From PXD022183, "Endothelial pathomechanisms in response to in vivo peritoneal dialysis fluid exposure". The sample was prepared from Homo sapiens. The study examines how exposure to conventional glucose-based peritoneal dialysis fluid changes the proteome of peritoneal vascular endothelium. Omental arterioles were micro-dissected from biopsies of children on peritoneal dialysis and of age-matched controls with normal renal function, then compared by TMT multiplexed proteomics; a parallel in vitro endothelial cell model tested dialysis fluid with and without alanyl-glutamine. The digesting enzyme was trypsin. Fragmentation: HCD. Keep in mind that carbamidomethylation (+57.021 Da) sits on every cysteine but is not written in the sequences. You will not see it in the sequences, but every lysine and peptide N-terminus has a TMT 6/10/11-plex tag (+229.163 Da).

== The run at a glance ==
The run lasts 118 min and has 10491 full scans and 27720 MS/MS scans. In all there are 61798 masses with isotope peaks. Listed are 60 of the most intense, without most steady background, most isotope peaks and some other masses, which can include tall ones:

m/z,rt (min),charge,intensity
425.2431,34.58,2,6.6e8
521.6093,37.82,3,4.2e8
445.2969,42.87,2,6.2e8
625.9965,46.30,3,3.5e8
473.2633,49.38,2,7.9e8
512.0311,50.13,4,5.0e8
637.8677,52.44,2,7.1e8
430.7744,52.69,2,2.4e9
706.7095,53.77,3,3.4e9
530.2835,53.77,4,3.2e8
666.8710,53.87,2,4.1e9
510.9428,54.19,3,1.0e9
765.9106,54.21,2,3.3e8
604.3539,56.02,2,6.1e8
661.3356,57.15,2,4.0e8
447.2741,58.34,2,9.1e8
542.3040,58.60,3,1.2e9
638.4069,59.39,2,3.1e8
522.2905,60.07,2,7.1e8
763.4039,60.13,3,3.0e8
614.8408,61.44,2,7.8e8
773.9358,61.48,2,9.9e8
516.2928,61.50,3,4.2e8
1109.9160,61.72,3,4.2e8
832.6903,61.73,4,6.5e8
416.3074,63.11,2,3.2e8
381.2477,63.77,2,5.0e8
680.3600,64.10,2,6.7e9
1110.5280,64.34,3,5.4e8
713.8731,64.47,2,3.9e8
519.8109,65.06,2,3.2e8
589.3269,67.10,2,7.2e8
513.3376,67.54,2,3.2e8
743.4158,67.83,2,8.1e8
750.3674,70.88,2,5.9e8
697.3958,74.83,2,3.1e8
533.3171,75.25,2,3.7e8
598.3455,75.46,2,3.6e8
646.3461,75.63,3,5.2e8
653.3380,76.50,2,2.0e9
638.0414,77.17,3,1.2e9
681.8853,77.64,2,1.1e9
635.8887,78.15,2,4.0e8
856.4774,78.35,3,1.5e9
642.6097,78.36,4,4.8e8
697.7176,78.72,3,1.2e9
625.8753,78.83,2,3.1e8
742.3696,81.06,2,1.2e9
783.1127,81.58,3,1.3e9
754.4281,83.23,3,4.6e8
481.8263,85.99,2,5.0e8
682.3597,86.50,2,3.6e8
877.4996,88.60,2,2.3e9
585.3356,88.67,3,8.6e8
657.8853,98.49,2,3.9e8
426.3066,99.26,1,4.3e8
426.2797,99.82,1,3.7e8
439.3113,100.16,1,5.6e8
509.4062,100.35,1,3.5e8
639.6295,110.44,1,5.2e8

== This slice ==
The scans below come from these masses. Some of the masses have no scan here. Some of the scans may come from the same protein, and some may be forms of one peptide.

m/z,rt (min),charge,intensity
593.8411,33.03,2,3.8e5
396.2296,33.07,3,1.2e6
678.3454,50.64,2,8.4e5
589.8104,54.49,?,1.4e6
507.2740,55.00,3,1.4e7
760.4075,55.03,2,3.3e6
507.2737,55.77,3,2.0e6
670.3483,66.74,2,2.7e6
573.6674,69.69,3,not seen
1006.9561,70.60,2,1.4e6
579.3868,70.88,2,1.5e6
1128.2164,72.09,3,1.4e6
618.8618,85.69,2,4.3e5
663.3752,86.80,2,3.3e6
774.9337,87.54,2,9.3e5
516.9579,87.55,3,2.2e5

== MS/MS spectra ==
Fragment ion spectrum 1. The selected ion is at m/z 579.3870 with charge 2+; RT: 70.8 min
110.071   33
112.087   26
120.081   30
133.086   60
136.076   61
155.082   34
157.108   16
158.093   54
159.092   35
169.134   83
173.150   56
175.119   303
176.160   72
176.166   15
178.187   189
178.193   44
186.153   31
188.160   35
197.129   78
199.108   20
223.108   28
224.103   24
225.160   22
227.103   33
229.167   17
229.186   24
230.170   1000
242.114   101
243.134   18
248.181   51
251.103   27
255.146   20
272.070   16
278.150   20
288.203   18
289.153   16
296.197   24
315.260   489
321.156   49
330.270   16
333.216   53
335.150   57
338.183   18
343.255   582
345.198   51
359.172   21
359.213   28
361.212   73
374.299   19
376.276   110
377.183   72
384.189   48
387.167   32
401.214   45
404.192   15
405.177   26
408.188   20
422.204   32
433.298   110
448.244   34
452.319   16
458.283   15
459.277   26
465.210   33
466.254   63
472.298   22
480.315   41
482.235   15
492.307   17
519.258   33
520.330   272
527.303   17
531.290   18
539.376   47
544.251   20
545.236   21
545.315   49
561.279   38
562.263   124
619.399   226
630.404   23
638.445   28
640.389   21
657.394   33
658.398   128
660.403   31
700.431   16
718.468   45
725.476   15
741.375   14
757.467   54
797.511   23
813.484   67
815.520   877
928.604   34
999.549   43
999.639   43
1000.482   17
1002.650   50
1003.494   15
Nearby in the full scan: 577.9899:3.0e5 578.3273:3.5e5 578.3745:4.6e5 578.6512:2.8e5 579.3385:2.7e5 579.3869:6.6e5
Best candidate: IPVVSGK [0.99]
From: Fibrinogen beta chain (FGB, P02675)
Marked peaks: 230.170 (intact tag), 296.197 (internal-PVV), 315.260 (a1), 343.255 (b1), 376.276 (y1), 433.298 (y2), 520.330 (y3), 539.376 (b3), 619.399 (y4), 638.445 (b4), 718.468 (y5), 725.476 (b5), 797.511 (y6-H2O), 815.520 (y6)

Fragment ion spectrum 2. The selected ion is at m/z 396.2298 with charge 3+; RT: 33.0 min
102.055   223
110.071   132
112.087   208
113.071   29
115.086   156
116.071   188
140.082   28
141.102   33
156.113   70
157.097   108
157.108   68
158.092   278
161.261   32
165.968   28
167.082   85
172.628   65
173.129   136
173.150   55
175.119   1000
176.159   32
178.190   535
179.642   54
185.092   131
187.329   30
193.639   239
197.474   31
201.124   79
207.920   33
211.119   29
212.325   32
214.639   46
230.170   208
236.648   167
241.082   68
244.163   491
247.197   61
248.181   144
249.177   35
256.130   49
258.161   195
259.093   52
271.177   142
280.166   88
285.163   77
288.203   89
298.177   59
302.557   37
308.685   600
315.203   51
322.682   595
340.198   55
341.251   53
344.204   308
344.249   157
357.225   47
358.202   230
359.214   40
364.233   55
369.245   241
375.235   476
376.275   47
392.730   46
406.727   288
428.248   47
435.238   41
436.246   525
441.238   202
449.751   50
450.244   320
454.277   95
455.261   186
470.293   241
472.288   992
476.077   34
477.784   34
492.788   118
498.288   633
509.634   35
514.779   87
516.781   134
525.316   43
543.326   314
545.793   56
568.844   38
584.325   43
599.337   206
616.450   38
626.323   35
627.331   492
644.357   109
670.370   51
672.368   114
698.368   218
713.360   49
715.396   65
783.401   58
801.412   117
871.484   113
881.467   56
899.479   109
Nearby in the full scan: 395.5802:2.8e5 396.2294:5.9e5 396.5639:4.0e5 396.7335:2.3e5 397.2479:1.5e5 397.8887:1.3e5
Best candidate: REEAPSLR [0.99]
From: Fibrinogen beta chain (FGB, P02675)
Marked peaks: 102.055 (imm E), 112.087 (imm R-NH3), 157.097 (internal-PS-CO), 157.108 (y1-H2O), 158.092 (y1-NH3), 167.082 (internal-PS-H2O), 173.129 (internal-SL-CO), 175.119 (y1), 185.092 (internal-PS), 193.639 (b1++), 201.124 (internal-SL), 230.170 (intact tag), 236.648 (y4++), 241.082 (internal-EE-H2O), 256.130 (internal-APS), 258.161 (b2++), 259.093 (internal-EE), 271.177 (y2-NH3), 280.166 (internal-PSL-H2O), 288.203 (y2), 298.177 (internal-PSL), 322.682 (b3++), 357.225 (y3-H2O), 358.202 (b4++), 375.235 (y3), 406.727 (b5++), 441.238 (b6-H2O++), 450.244 (b6++), 454.277 (y4-H2O), 455.261 (y4-NH3), 472.288 (y4), 498.288 (b2-NH3), 525.316 (y5-H2O), 543.326 (y5), 627.331 (b3-NH3), 644.357 (b3), 672.368 (y6), 698.368 (b4-NH3), 715.396 (b4), 783.401 (y7-H2O), 801.412 (y7), 871.484 (a6), 881.467 (b6-H2O), 899.479 (b6)

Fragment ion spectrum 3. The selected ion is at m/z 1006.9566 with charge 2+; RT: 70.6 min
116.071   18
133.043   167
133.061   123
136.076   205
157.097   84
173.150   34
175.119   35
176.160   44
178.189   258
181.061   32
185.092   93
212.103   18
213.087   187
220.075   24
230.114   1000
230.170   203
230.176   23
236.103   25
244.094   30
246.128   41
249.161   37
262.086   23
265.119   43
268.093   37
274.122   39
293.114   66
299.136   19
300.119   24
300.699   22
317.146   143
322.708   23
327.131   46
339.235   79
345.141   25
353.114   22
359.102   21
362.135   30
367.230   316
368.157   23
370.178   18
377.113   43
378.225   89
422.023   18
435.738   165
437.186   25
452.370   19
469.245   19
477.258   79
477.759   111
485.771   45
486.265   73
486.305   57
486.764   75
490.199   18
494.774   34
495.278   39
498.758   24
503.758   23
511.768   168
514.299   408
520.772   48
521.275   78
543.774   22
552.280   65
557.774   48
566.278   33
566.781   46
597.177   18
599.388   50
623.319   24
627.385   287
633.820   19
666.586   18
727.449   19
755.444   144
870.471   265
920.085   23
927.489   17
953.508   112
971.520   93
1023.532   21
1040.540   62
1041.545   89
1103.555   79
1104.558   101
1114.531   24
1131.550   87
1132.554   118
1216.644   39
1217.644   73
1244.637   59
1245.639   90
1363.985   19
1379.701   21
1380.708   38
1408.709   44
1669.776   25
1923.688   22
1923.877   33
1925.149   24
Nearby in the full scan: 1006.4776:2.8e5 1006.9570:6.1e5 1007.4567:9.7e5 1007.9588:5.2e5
Best candidate: HFIQDTCLYECSPN [0.99]
From: Folate receptor beta (FOLR2, P14207) (or a close relative)
Marked peaks: 133.043 (imm C(cam)), 133.061 (y1), 136.076 (imm Y), 157.097 (internal-SP-CO), 185.092 (internal-SP), 212.103 (y2-H2O), 213.087 (y2-NH3), 230.114 (y2), 230.170 (intact tag), 244.094 (internal-QD), 246.128 (internal-CL-CO), 262.086 (internal-TC), 265.119 (internal-YE-CO), 274.122 (internal-CL), 293.114 (internal-YE), 299.136 (y3-H2O), 300.119 (y3-NH3), 317.146 (y3), 327.131 (internal-QDT-H2O), 339.235 (a1), 345.141 (internal-QDT), 359.102 (internal-DTC-H2O), 367.230 (b1), 377.113 (internal-DTC), 437.186 (internal-CLY), 486.305 (a2), 490.199 (internal-DTCL), 514.299 (b2), 566.278 (b7++), 566.781 (b7++ 13C), 599.388 (a3), 627.385 (b3), 727.449 (a4), 755.444 (b4), 870.471 (b5), 953.508 (b6-H2O), 971.520 (b6), 1103.555 (a7), 1104.558 (a7 13C), 1114.531 (b7-NH3), 1131.550 (b7), 1132.554 (b7 13C), 1216.644 (a8), 1244.637 (b8), 1245.639 (b8 13C)

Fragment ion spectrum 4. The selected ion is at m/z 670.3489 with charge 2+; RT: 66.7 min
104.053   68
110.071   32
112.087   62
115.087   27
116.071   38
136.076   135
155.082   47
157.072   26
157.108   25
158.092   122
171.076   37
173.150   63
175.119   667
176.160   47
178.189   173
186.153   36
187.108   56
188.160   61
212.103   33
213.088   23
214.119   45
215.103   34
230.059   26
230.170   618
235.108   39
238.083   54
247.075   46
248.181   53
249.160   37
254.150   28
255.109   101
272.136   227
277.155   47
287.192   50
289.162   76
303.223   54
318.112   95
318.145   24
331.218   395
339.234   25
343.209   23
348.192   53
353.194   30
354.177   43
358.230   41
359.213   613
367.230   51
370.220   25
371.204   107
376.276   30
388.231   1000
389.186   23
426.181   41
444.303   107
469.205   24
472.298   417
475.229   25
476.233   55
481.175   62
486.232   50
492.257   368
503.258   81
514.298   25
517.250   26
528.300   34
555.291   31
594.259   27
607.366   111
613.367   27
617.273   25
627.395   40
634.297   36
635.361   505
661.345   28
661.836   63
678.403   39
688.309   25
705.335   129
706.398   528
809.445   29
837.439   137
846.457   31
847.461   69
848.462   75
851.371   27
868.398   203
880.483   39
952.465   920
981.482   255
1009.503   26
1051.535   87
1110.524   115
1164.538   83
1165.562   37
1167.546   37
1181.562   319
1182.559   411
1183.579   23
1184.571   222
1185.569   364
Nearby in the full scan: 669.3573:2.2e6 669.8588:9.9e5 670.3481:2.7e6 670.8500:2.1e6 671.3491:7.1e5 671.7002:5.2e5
Best candidate: ELYAMDVNR [0.99]
From: Cordon-bleu protein-like 1 (COBLL1, Q53SF7)
Marked peaks: 104.053 (imm M), 112.087 (imm R-NH3), 136.076 (imm Y), 157.108 (y1-H2O), 158.092 (y1-NH3), 175.119 (y1), 187.108 (internal-DV-CO), 214.119 (internal-VN), 215.103 (internal-DV), 230.170 (intact tag), 235.108 (internal-YA), 247.075 (internal-MD), 249.160 (internal-LY-CO), 272.136 (y2-NH3), 277.155 (internal-LY), 289.162 (y2), 318.112 (internal-AMD), 331.218 (a1), 348.192 (internal-LYA), 359.213 (b1), 370.220 (y3-H2O), 371.204 (y3-NH3), 388.231 (y3), 444.303 (a2), 472.298 (b2), 481.175 (internal-YAMD), 486.232 (y4-NH3), 503.258 (y4), 607.366 (a3), 617.273 (y5-NH3), 634.297 (y5), 635.361 (b3), 661.345 (precursor-H2O++), 661.836 (precursor-NH3++), 678.403 (a4), 688.309 (y6-NH3), 705.335 (y6), 706.398 (b4), 809.445 (a5), 837.439 (b5), 851.371 (y7-NH3), 868.398 (y7), 952.465 (b6), 981.482 (y8), 1051.535 (b7)

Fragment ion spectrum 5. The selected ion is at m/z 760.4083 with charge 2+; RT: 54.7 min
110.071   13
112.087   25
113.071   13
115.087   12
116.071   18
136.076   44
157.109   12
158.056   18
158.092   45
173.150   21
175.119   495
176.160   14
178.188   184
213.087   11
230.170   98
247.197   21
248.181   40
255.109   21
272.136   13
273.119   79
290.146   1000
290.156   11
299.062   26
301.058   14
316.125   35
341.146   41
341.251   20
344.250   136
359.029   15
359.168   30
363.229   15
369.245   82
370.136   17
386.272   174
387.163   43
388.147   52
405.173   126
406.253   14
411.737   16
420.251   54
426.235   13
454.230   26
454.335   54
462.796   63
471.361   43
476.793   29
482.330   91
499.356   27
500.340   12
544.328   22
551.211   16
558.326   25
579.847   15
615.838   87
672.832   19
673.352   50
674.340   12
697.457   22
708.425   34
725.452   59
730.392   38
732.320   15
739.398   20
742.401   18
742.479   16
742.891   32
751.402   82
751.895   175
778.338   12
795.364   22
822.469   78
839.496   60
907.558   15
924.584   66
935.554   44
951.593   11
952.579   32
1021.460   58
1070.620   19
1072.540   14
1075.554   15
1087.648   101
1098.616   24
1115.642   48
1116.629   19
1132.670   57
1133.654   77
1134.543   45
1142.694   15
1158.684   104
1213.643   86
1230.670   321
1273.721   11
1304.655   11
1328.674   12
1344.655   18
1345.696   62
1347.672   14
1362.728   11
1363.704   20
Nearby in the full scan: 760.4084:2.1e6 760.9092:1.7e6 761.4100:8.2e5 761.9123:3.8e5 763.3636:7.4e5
Best candidate: RLPENLYN[+0.9840]DR [0.99]
From: Cytochrome b-c1 complex subunit 7 (UQCRB, P14927)
Marked peaks: 112.087 (imm R-NH3), 136.076 (imm Y), 157.109 (y1-H2O), 158.092 (y1-NH3), 175.119 (y1), 230.170 (intact tag), 272.136 (y2-H2O), 273.119 (y2-NH3), 290.146 (y2), 341.146 (internal-PEN), 386.272 (b1), 387.163 (y3-H2O), 388.147 (y3-NH3), 405.173 (y3), 411.737 (b5-NH3++), 420.251 (b5++), 454.230 (internal-LPEN), 471.361 (a2), 476.793 (b6++), 482.330 (b2-NH3), 499.356 (b2), 551.211 (y4-NH3), 558.326 (b7++), 615.838 (b8++), 673.352 (b9++), 697.457 (a4), 708.425 (b4-NH3), 725.452 (b4), 732.320 (internal-PENLYN[+0.9840]), 751.402 (precursor-H2O++), 751.895 (precursor-NH3++), 778.338 (y6-NH3), 795.364 (y6), 822.469 (b5-NH3), 839.496 (b5), 924.584 (a6), 935.554 (b6-NH3), 952.579 (b6), 1021.460 (y8), 1087.648 (a7), 1098.616 (b7-NH3), 1115.642 (b7), 1134.543 (y9), 1213.643 (b8-NH3), 1230.670 (b8), 1328.674 (b9-NH3), 1345.696 (b9)

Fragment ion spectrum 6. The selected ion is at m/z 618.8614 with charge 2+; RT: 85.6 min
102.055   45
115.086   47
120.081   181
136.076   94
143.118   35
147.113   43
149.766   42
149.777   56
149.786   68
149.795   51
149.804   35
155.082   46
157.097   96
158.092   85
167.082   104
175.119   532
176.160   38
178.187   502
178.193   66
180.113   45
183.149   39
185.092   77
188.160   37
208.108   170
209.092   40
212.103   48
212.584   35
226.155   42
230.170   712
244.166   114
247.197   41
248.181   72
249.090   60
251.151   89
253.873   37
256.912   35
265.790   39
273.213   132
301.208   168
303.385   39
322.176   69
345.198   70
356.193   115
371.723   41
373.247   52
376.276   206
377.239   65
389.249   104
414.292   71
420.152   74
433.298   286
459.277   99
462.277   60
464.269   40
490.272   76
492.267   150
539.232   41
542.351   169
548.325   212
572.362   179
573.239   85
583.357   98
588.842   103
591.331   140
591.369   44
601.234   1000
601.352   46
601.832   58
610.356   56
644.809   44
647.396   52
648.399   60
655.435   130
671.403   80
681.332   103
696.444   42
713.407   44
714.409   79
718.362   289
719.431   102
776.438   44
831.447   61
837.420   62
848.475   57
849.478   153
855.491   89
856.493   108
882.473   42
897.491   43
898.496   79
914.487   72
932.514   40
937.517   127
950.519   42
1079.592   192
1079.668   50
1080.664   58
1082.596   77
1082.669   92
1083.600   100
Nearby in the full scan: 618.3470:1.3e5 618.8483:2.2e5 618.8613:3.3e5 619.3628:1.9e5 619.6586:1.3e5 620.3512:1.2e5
Best candidate: ASALFETIR [0.98]
From: Tetratricopeptide repeat protein 28 (TTC28, Q96AY4)
Marked peaks: 102.055 (imm E), 120.081 (imm F), 158.092 (y1-NH3), 175.119 (y1), 230.170 (intact tag), 273.213 (a1), 301.208 (b1), 389.249 (y3), 459.277 (b3), 572.362 (b4), 610.356 (precursor-NH3++), 719.431 (b5), 848.475 (b6), 849.478 (y7)

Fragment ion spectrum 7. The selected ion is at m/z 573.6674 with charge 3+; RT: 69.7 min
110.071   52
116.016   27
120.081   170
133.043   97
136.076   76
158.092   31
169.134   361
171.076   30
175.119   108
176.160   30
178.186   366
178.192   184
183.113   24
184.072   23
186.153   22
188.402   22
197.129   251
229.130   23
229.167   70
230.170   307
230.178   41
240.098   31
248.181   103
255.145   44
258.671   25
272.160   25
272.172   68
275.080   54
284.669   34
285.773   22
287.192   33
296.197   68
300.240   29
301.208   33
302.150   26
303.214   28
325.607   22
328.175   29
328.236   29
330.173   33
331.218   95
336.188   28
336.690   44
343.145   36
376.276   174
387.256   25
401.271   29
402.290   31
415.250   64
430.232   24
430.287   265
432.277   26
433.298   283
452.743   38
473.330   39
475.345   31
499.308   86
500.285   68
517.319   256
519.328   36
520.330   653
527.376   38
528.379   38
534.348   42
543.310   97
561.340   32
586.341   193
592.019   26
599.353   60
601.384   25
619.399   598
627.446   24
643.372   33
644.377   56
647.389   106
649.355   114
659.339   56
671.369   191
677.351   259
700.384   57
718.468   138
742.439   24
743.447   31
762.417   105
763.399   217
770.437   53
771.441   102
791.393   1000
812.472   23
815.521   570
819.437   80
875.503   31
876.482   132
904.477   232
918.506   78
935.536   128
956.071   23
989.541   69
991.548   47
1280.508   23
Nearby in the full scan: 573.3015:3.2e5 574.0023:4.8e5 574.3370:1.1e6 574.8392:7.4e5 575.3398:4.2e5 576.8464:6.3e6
Relative to scan 1, the neutral mass is about 561.22 Da heavier. Shared peaks include scan 1's y1, y2, y3, y4, y5 and y6. Moved by the same mass: that scan's b1 to 904.477 (b6 here).
Best candidate: TVSCNIPVVSGK [0.99]
From: Fibrinogen beta chain (FGB, P02675)
Marked peaks: 133.043 (imm C(cam)), 169.134 (internal-PV-CO), 197.129 (internal-PV), 230.170 (intact tag), 275.080 (internal-CN), 296.197 (internal-PVV), 331.218 (b1), 376.276 (y1), 402.290 (a2), 430.287 (b2), 433.298 (y2), 499.308 (b3-H2O), 517.319 (b3), 520.330 (y3), 601.384 (y4-H2O), 619.399 (y4), 649.355 (a4), 659.339 (b4-H2O), 677.351 (b4), 718.468 (y5), 763.399 (a5), 791.393 (b5), 815.521 (y6), 876.482 (a6), 904.477 (b6)

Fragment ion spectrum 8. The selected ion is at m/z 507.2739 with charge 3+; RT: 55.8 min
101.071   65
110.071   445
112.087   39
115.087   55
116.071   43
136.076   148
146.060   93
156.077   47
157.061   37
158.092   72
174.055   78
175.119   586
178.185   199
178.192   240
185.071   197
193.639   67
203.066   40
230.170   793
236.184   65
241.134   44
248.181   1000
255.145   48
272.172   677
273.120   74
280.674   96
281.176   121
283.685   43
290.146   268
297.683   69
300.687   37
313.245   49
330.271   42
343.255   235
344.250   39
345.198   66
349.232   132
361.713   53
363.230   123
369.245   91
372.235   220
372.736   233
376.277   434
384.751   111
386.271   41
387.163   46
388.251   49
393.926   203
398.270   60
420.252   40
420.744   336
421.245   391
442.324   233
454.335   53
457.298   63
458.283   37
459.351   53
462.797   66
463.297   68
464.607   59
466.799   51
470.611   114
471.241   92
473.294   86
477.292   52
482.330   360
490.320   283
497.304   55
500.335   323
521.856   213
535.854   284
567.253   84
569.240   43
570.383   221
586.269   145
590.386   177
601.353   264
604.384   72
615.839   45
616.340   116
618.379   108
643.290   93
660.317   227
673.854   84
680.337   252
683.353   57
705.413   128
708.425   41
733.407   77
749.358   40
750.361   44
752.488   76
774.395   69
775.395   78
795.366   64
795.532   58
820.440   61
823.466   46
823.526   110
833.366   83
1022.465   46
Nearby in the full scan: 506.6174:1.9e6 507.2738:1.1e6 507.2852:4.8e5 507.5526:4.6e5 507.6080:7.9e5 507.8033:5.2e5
Same neutral mass as scan 5, at another charge. A modification may sit on another residue here, which would move the fragments between the two sites. Shared peaks include scan 5's b1, b8++, y1, y2 and y6.
Best candidate: RLPEN[+0.9840]LYNDR [0.99]
From: Cytochrome b-c1 complex subunit 7 (UQCRB, P14927)
Marked peaks: 112.087 (imm R-NH3), 136.076 (imm Y), 158.092 (y1-NH3), 175.119 (y1), 193.639 (b1++), 230.170 (intact tag), 273.120 (y2-NH3), 290.146 (y2), 363.230 (b4++), 386.271 (b1), 387.163 (y3-NH3), 420.744 (b5++), 482.330 (b2-NH3), 567.253 (y4), 615.839 (b8++), 680.337 (y5), 708.425 (b4-NH3), 795.366 (y6)

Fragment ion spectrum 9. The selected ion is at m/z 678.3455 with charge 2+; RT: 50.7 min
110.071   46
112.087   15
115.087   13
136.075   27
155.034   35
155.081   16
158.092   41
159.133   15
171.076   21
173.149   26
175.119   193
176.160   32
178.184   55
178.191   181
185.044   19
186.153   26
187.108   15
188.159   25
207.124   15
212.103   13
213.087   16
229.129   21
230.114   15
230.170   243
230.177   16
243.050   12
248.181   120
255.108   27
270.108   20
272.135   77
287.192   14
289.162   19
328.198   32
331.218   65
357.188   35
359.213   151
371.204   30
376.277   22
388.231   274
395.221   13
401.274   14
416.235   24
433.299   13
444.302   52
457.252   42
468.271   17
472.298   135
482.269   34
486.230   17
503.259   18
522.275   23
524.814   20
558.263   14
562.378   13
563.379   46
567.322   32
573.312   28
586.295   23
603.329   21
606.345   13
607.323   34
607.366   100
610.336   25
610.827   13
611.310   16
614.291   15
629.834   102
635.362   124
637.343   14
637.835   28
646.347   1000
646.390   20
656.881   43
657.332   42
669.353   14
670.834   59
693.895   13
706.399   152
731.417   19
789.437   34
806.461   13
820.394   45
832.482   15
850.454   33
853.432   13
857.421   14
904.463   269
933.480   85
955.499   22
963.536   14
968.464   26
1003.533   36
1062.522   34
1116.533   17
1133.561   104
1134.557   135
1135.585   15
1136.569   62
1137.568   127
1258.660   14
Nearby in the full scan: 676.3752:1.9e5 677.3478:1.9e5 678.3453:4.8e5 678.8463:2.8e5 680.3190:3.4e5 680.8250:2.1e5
Relative to scan 4, the neutral mass is about 15.99 Da heavier. Recurring here: scan 4's b1, b2, b3, b4, y1, y2, y3 and y4. Shifted by that mass: that scan's b5 to 853.432, b6 to 968.464.
Best candidate: ELYAM[+15.9949]DVNR [0.99]
From: Cordon-bleu protein-like 1 (COBLL1, Q53SF7)
Marked peaks: 112.087 (imm R-NH3), 136.075 (imm Y), 158.092 (y1-NH3), 175.119 (y1), 230.170 (intact tag), 272.135 (y2-NH3), 289.162 (y2), 331.218 (a1), 359.213 (b1), 371.204 (y3-NH3), 388.231 (y3), 444.302 (a2), 472.298 (b2), 486.230 (y4-NH3), 503.259 (y4), 586.295 (y5-CH4SO), 607.366 (a3), 635.362 (b3), 646.347 (precursor-CH4SO++), 657.332 (y6-CH4SO), 706.399 (b4), 789.437 (b5-CH4SO), 820.394 (y7-CH4SO), 853.432 (b5), 904.463 (b6-CH4SO), 933.480 (y8-CH4SO), 968.464 (b6), 1003.533 (b7-CH4SO)

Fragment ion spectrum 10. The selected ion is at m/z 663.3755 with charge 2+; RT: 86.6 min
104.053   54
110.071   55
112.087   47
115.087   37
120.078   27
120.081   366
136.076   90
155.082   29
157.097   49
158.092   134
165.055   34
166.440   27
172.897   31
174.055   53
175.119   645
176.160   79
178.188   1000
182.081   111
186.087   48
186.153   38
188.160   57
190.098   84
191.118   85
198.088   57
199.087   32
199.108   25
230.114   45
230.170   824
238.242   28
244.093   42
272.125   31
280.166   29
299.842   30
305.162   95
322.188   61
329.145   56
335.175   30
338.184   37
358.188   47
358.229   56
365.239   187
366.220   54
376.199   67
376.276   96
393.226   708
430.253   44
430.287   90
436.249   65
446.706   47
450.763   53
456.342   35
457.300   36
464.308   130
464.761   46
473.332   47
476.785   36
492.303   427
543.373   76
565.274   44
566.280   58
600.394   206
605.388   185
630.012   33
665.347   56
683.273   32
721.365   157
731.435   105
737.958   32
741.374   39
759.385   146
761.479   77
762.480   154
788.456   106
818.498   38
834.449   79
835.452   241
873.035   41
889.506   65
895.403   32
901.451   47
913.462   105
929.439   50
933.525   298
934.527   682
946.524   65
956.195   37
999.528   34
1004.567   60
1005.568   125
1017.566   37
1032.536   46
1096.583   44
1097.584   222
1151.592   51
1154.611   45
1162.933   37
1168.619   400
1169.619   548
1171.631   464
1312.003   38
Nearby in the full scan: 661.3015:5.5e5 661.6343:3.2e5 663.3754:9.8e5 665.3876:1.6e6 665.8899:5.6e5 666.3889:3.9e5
Best candidate: YVIGVGDAFR [0.99]
From: Integrin alpha-M (ITGAM, P11215)
Marked peaks: 112.087 (imm R-NH3), 120.081 (imm F), 136.076 (imm Y), 158.092 (y1-NH3), 175.119 (y1), 230.170 (intact tag), 244.093 (internal-GDA), 272.125 (internal-VGD), 305.162 (y2-NH3), 322.188 (y2), 329.145 (internal-GVGD), 365.239 (a1), 376.199 (y3-NH3), 464.308 (a2), 492.303 (b2), 565.274 (y5), 605.388 (b3), 721.365 (y7), 761.479 (b5), 818.498 (b6), 834.449 (y8), 933.525 (b7), 1004.567 (b8)

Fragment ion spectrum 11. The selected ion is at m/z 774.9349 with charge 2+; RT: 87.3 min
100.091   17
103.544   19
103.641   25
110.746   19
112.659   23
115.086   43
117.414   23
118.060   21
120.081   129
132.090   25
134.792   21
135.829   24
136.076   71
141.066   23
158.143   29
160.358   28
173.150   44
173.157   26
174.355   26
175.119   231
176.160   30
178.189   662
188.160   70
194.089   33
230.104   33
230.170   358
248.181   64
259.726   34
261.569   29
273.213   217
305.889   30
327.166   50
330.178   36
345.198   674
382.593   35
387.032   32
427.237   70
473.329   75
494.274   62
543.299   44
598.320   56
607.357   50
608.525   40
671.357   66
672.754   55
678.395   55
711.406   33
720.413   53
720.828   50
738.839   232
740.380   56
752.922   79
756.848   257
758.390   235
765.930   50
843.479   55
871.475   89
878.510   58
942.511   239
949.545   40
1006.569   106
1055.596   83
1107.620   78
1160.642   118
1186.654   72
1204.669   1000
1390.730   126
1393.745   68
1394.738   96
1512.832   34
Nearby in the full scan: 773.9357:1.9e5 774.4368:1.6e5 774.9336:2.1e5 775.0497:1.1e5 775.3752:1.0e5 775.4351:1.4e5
Best candidate: DPTGASIALFTAR [0.99]
From: Tyrosine-protein phosphatase non-receptor type 9 (PTPN9, P43378)
Marked peaks: 120.081 (imm F), 175.119 (y1), 230.170 (intact tag), 327.166 (internal-PTGA), 330.178 (y3-NH3), 345.198 (b1), 494.274 (y4), 543.299 (b3), 607.357 (y5), 671.357 (b5), 678.395 (y6), 740.380 (b6-H2O), 758.390 (b6), 765.930 (precursor-H2O++), 843.479 (a7), 871.475 (b7), 878.510 (y8), 942.511 (b8), 949.545 (y9), 1006.569 (y10), 1055.596 (b9), 1107.620 (y11), 1186.654 (y12-H2O), 1204.669 (y12)

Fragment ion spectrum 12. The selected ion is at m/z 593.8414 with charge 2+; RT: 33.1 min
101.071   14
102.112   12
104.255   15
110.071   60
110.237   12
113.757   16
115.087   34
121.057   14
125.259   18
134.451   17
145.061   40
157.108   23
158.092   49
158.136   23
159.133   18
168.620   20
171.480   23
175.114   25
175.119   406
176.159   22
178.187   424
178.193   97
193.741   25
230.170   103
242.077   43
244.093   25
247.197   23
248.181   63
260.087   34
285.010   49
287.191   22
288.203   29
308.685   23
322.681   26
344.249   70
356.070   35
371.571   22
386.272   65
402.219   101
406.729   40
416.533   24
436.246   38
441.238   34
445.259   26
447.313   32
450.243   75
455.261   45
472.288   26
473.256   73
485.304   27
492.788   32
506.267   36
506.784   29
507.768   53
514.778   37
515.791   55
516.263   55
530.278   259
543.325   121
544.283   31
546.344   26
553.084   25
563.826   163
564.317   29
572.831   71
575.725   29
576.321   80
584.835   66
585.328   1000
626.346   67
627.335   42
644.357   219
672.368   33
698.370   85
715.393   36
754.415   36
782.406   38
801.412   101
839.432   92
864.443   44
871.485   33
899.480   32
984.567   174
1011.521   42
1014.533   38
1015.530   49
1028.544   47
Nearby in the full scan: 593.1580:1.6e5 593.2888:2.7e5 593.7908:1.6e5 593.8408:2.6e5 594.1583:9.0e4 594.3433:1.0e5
The same neutral mass as scan 2, in a different charge state and at about the same time. Shared peaks include scan 2's b6, b6++, y1, y2, y4, y5, y6 and y7.
Best candidate: REEAPSLR [0.99]
From: Fibrinogen beta chain (FGB, P02675)
Marked peaks: 157.108 (y1-H2O), 158.092 (y1-NH3), 175.119 (y1), 230.170 (intact tag), 288.203 (y2), 386.272 (b1), 406.729 (b5++), 441.238 (b6-H2O++), 450.243 (b6++), 455.261 (y4-NH3), 472.288 (y4), 506.784 (b7++), 543.325 (y5), 584.835 (precursor-H2O++), 585.328 (precursor-NH3++), 626.346 (b3-H2O), 627.335 (b3-NH3), 644.357 (b3), 672.368 (y6), 698.370 (b4-NH3), 715.393 (b4), 801.412 (y7), 871.485 (a6), 899.480 (b6)

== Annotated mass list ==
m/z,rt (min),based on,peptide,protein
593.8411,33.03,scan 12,REEAPSLR,FGB
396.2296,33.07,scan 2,REEAPSLR,FGB
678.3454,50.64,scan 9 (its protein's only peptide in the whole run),ELYAM[+15.9949]DVNR,COBLL1 (rests on one peptide)
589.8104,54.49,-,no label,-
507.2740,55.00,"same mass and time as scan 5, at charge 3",RLPENLYN[+0.9840]DR,UQCRB
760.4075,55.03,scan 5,RLPENLYN[+0.9840]DR,UQCRB
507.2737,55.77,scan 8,RLPEN[+0.9840]LYNDR,UQCRB
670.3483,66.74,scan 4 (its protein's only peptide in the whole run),ELYAMDVNR,COBLL1 (rests on one peptide)
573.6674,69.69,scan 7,TVSCNIPVVSGK,FGB
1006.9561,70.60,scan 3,HFIQDTCLYECSPN,FOLR2 (or a close relative)
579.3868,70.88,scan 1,IPVVSGK,FGB
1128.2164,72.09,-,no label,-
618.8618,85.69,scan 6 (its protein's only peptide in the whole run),ASALFETIR,TTC28 (rests on one peptide)
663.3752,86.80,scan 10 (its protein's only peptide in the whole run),YVIGVGDAFR,ITGAM (rests on one peptide)
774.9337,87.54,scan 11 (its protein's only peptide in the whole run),DPTGASIALFTAR,PTPN9 (rests on one peptide)
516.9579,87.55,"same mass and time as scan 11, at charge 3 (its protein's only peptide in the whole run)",DPTGASIALFTAR,PTPN9 (rests on one peptide)

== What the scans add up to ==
- Scans 1, 2, 7 and 12: 3 peptides of Fibrinogen beta chain (FGB, P02675). These scans cover residues 53-60 and 228-239 of its 491 residues.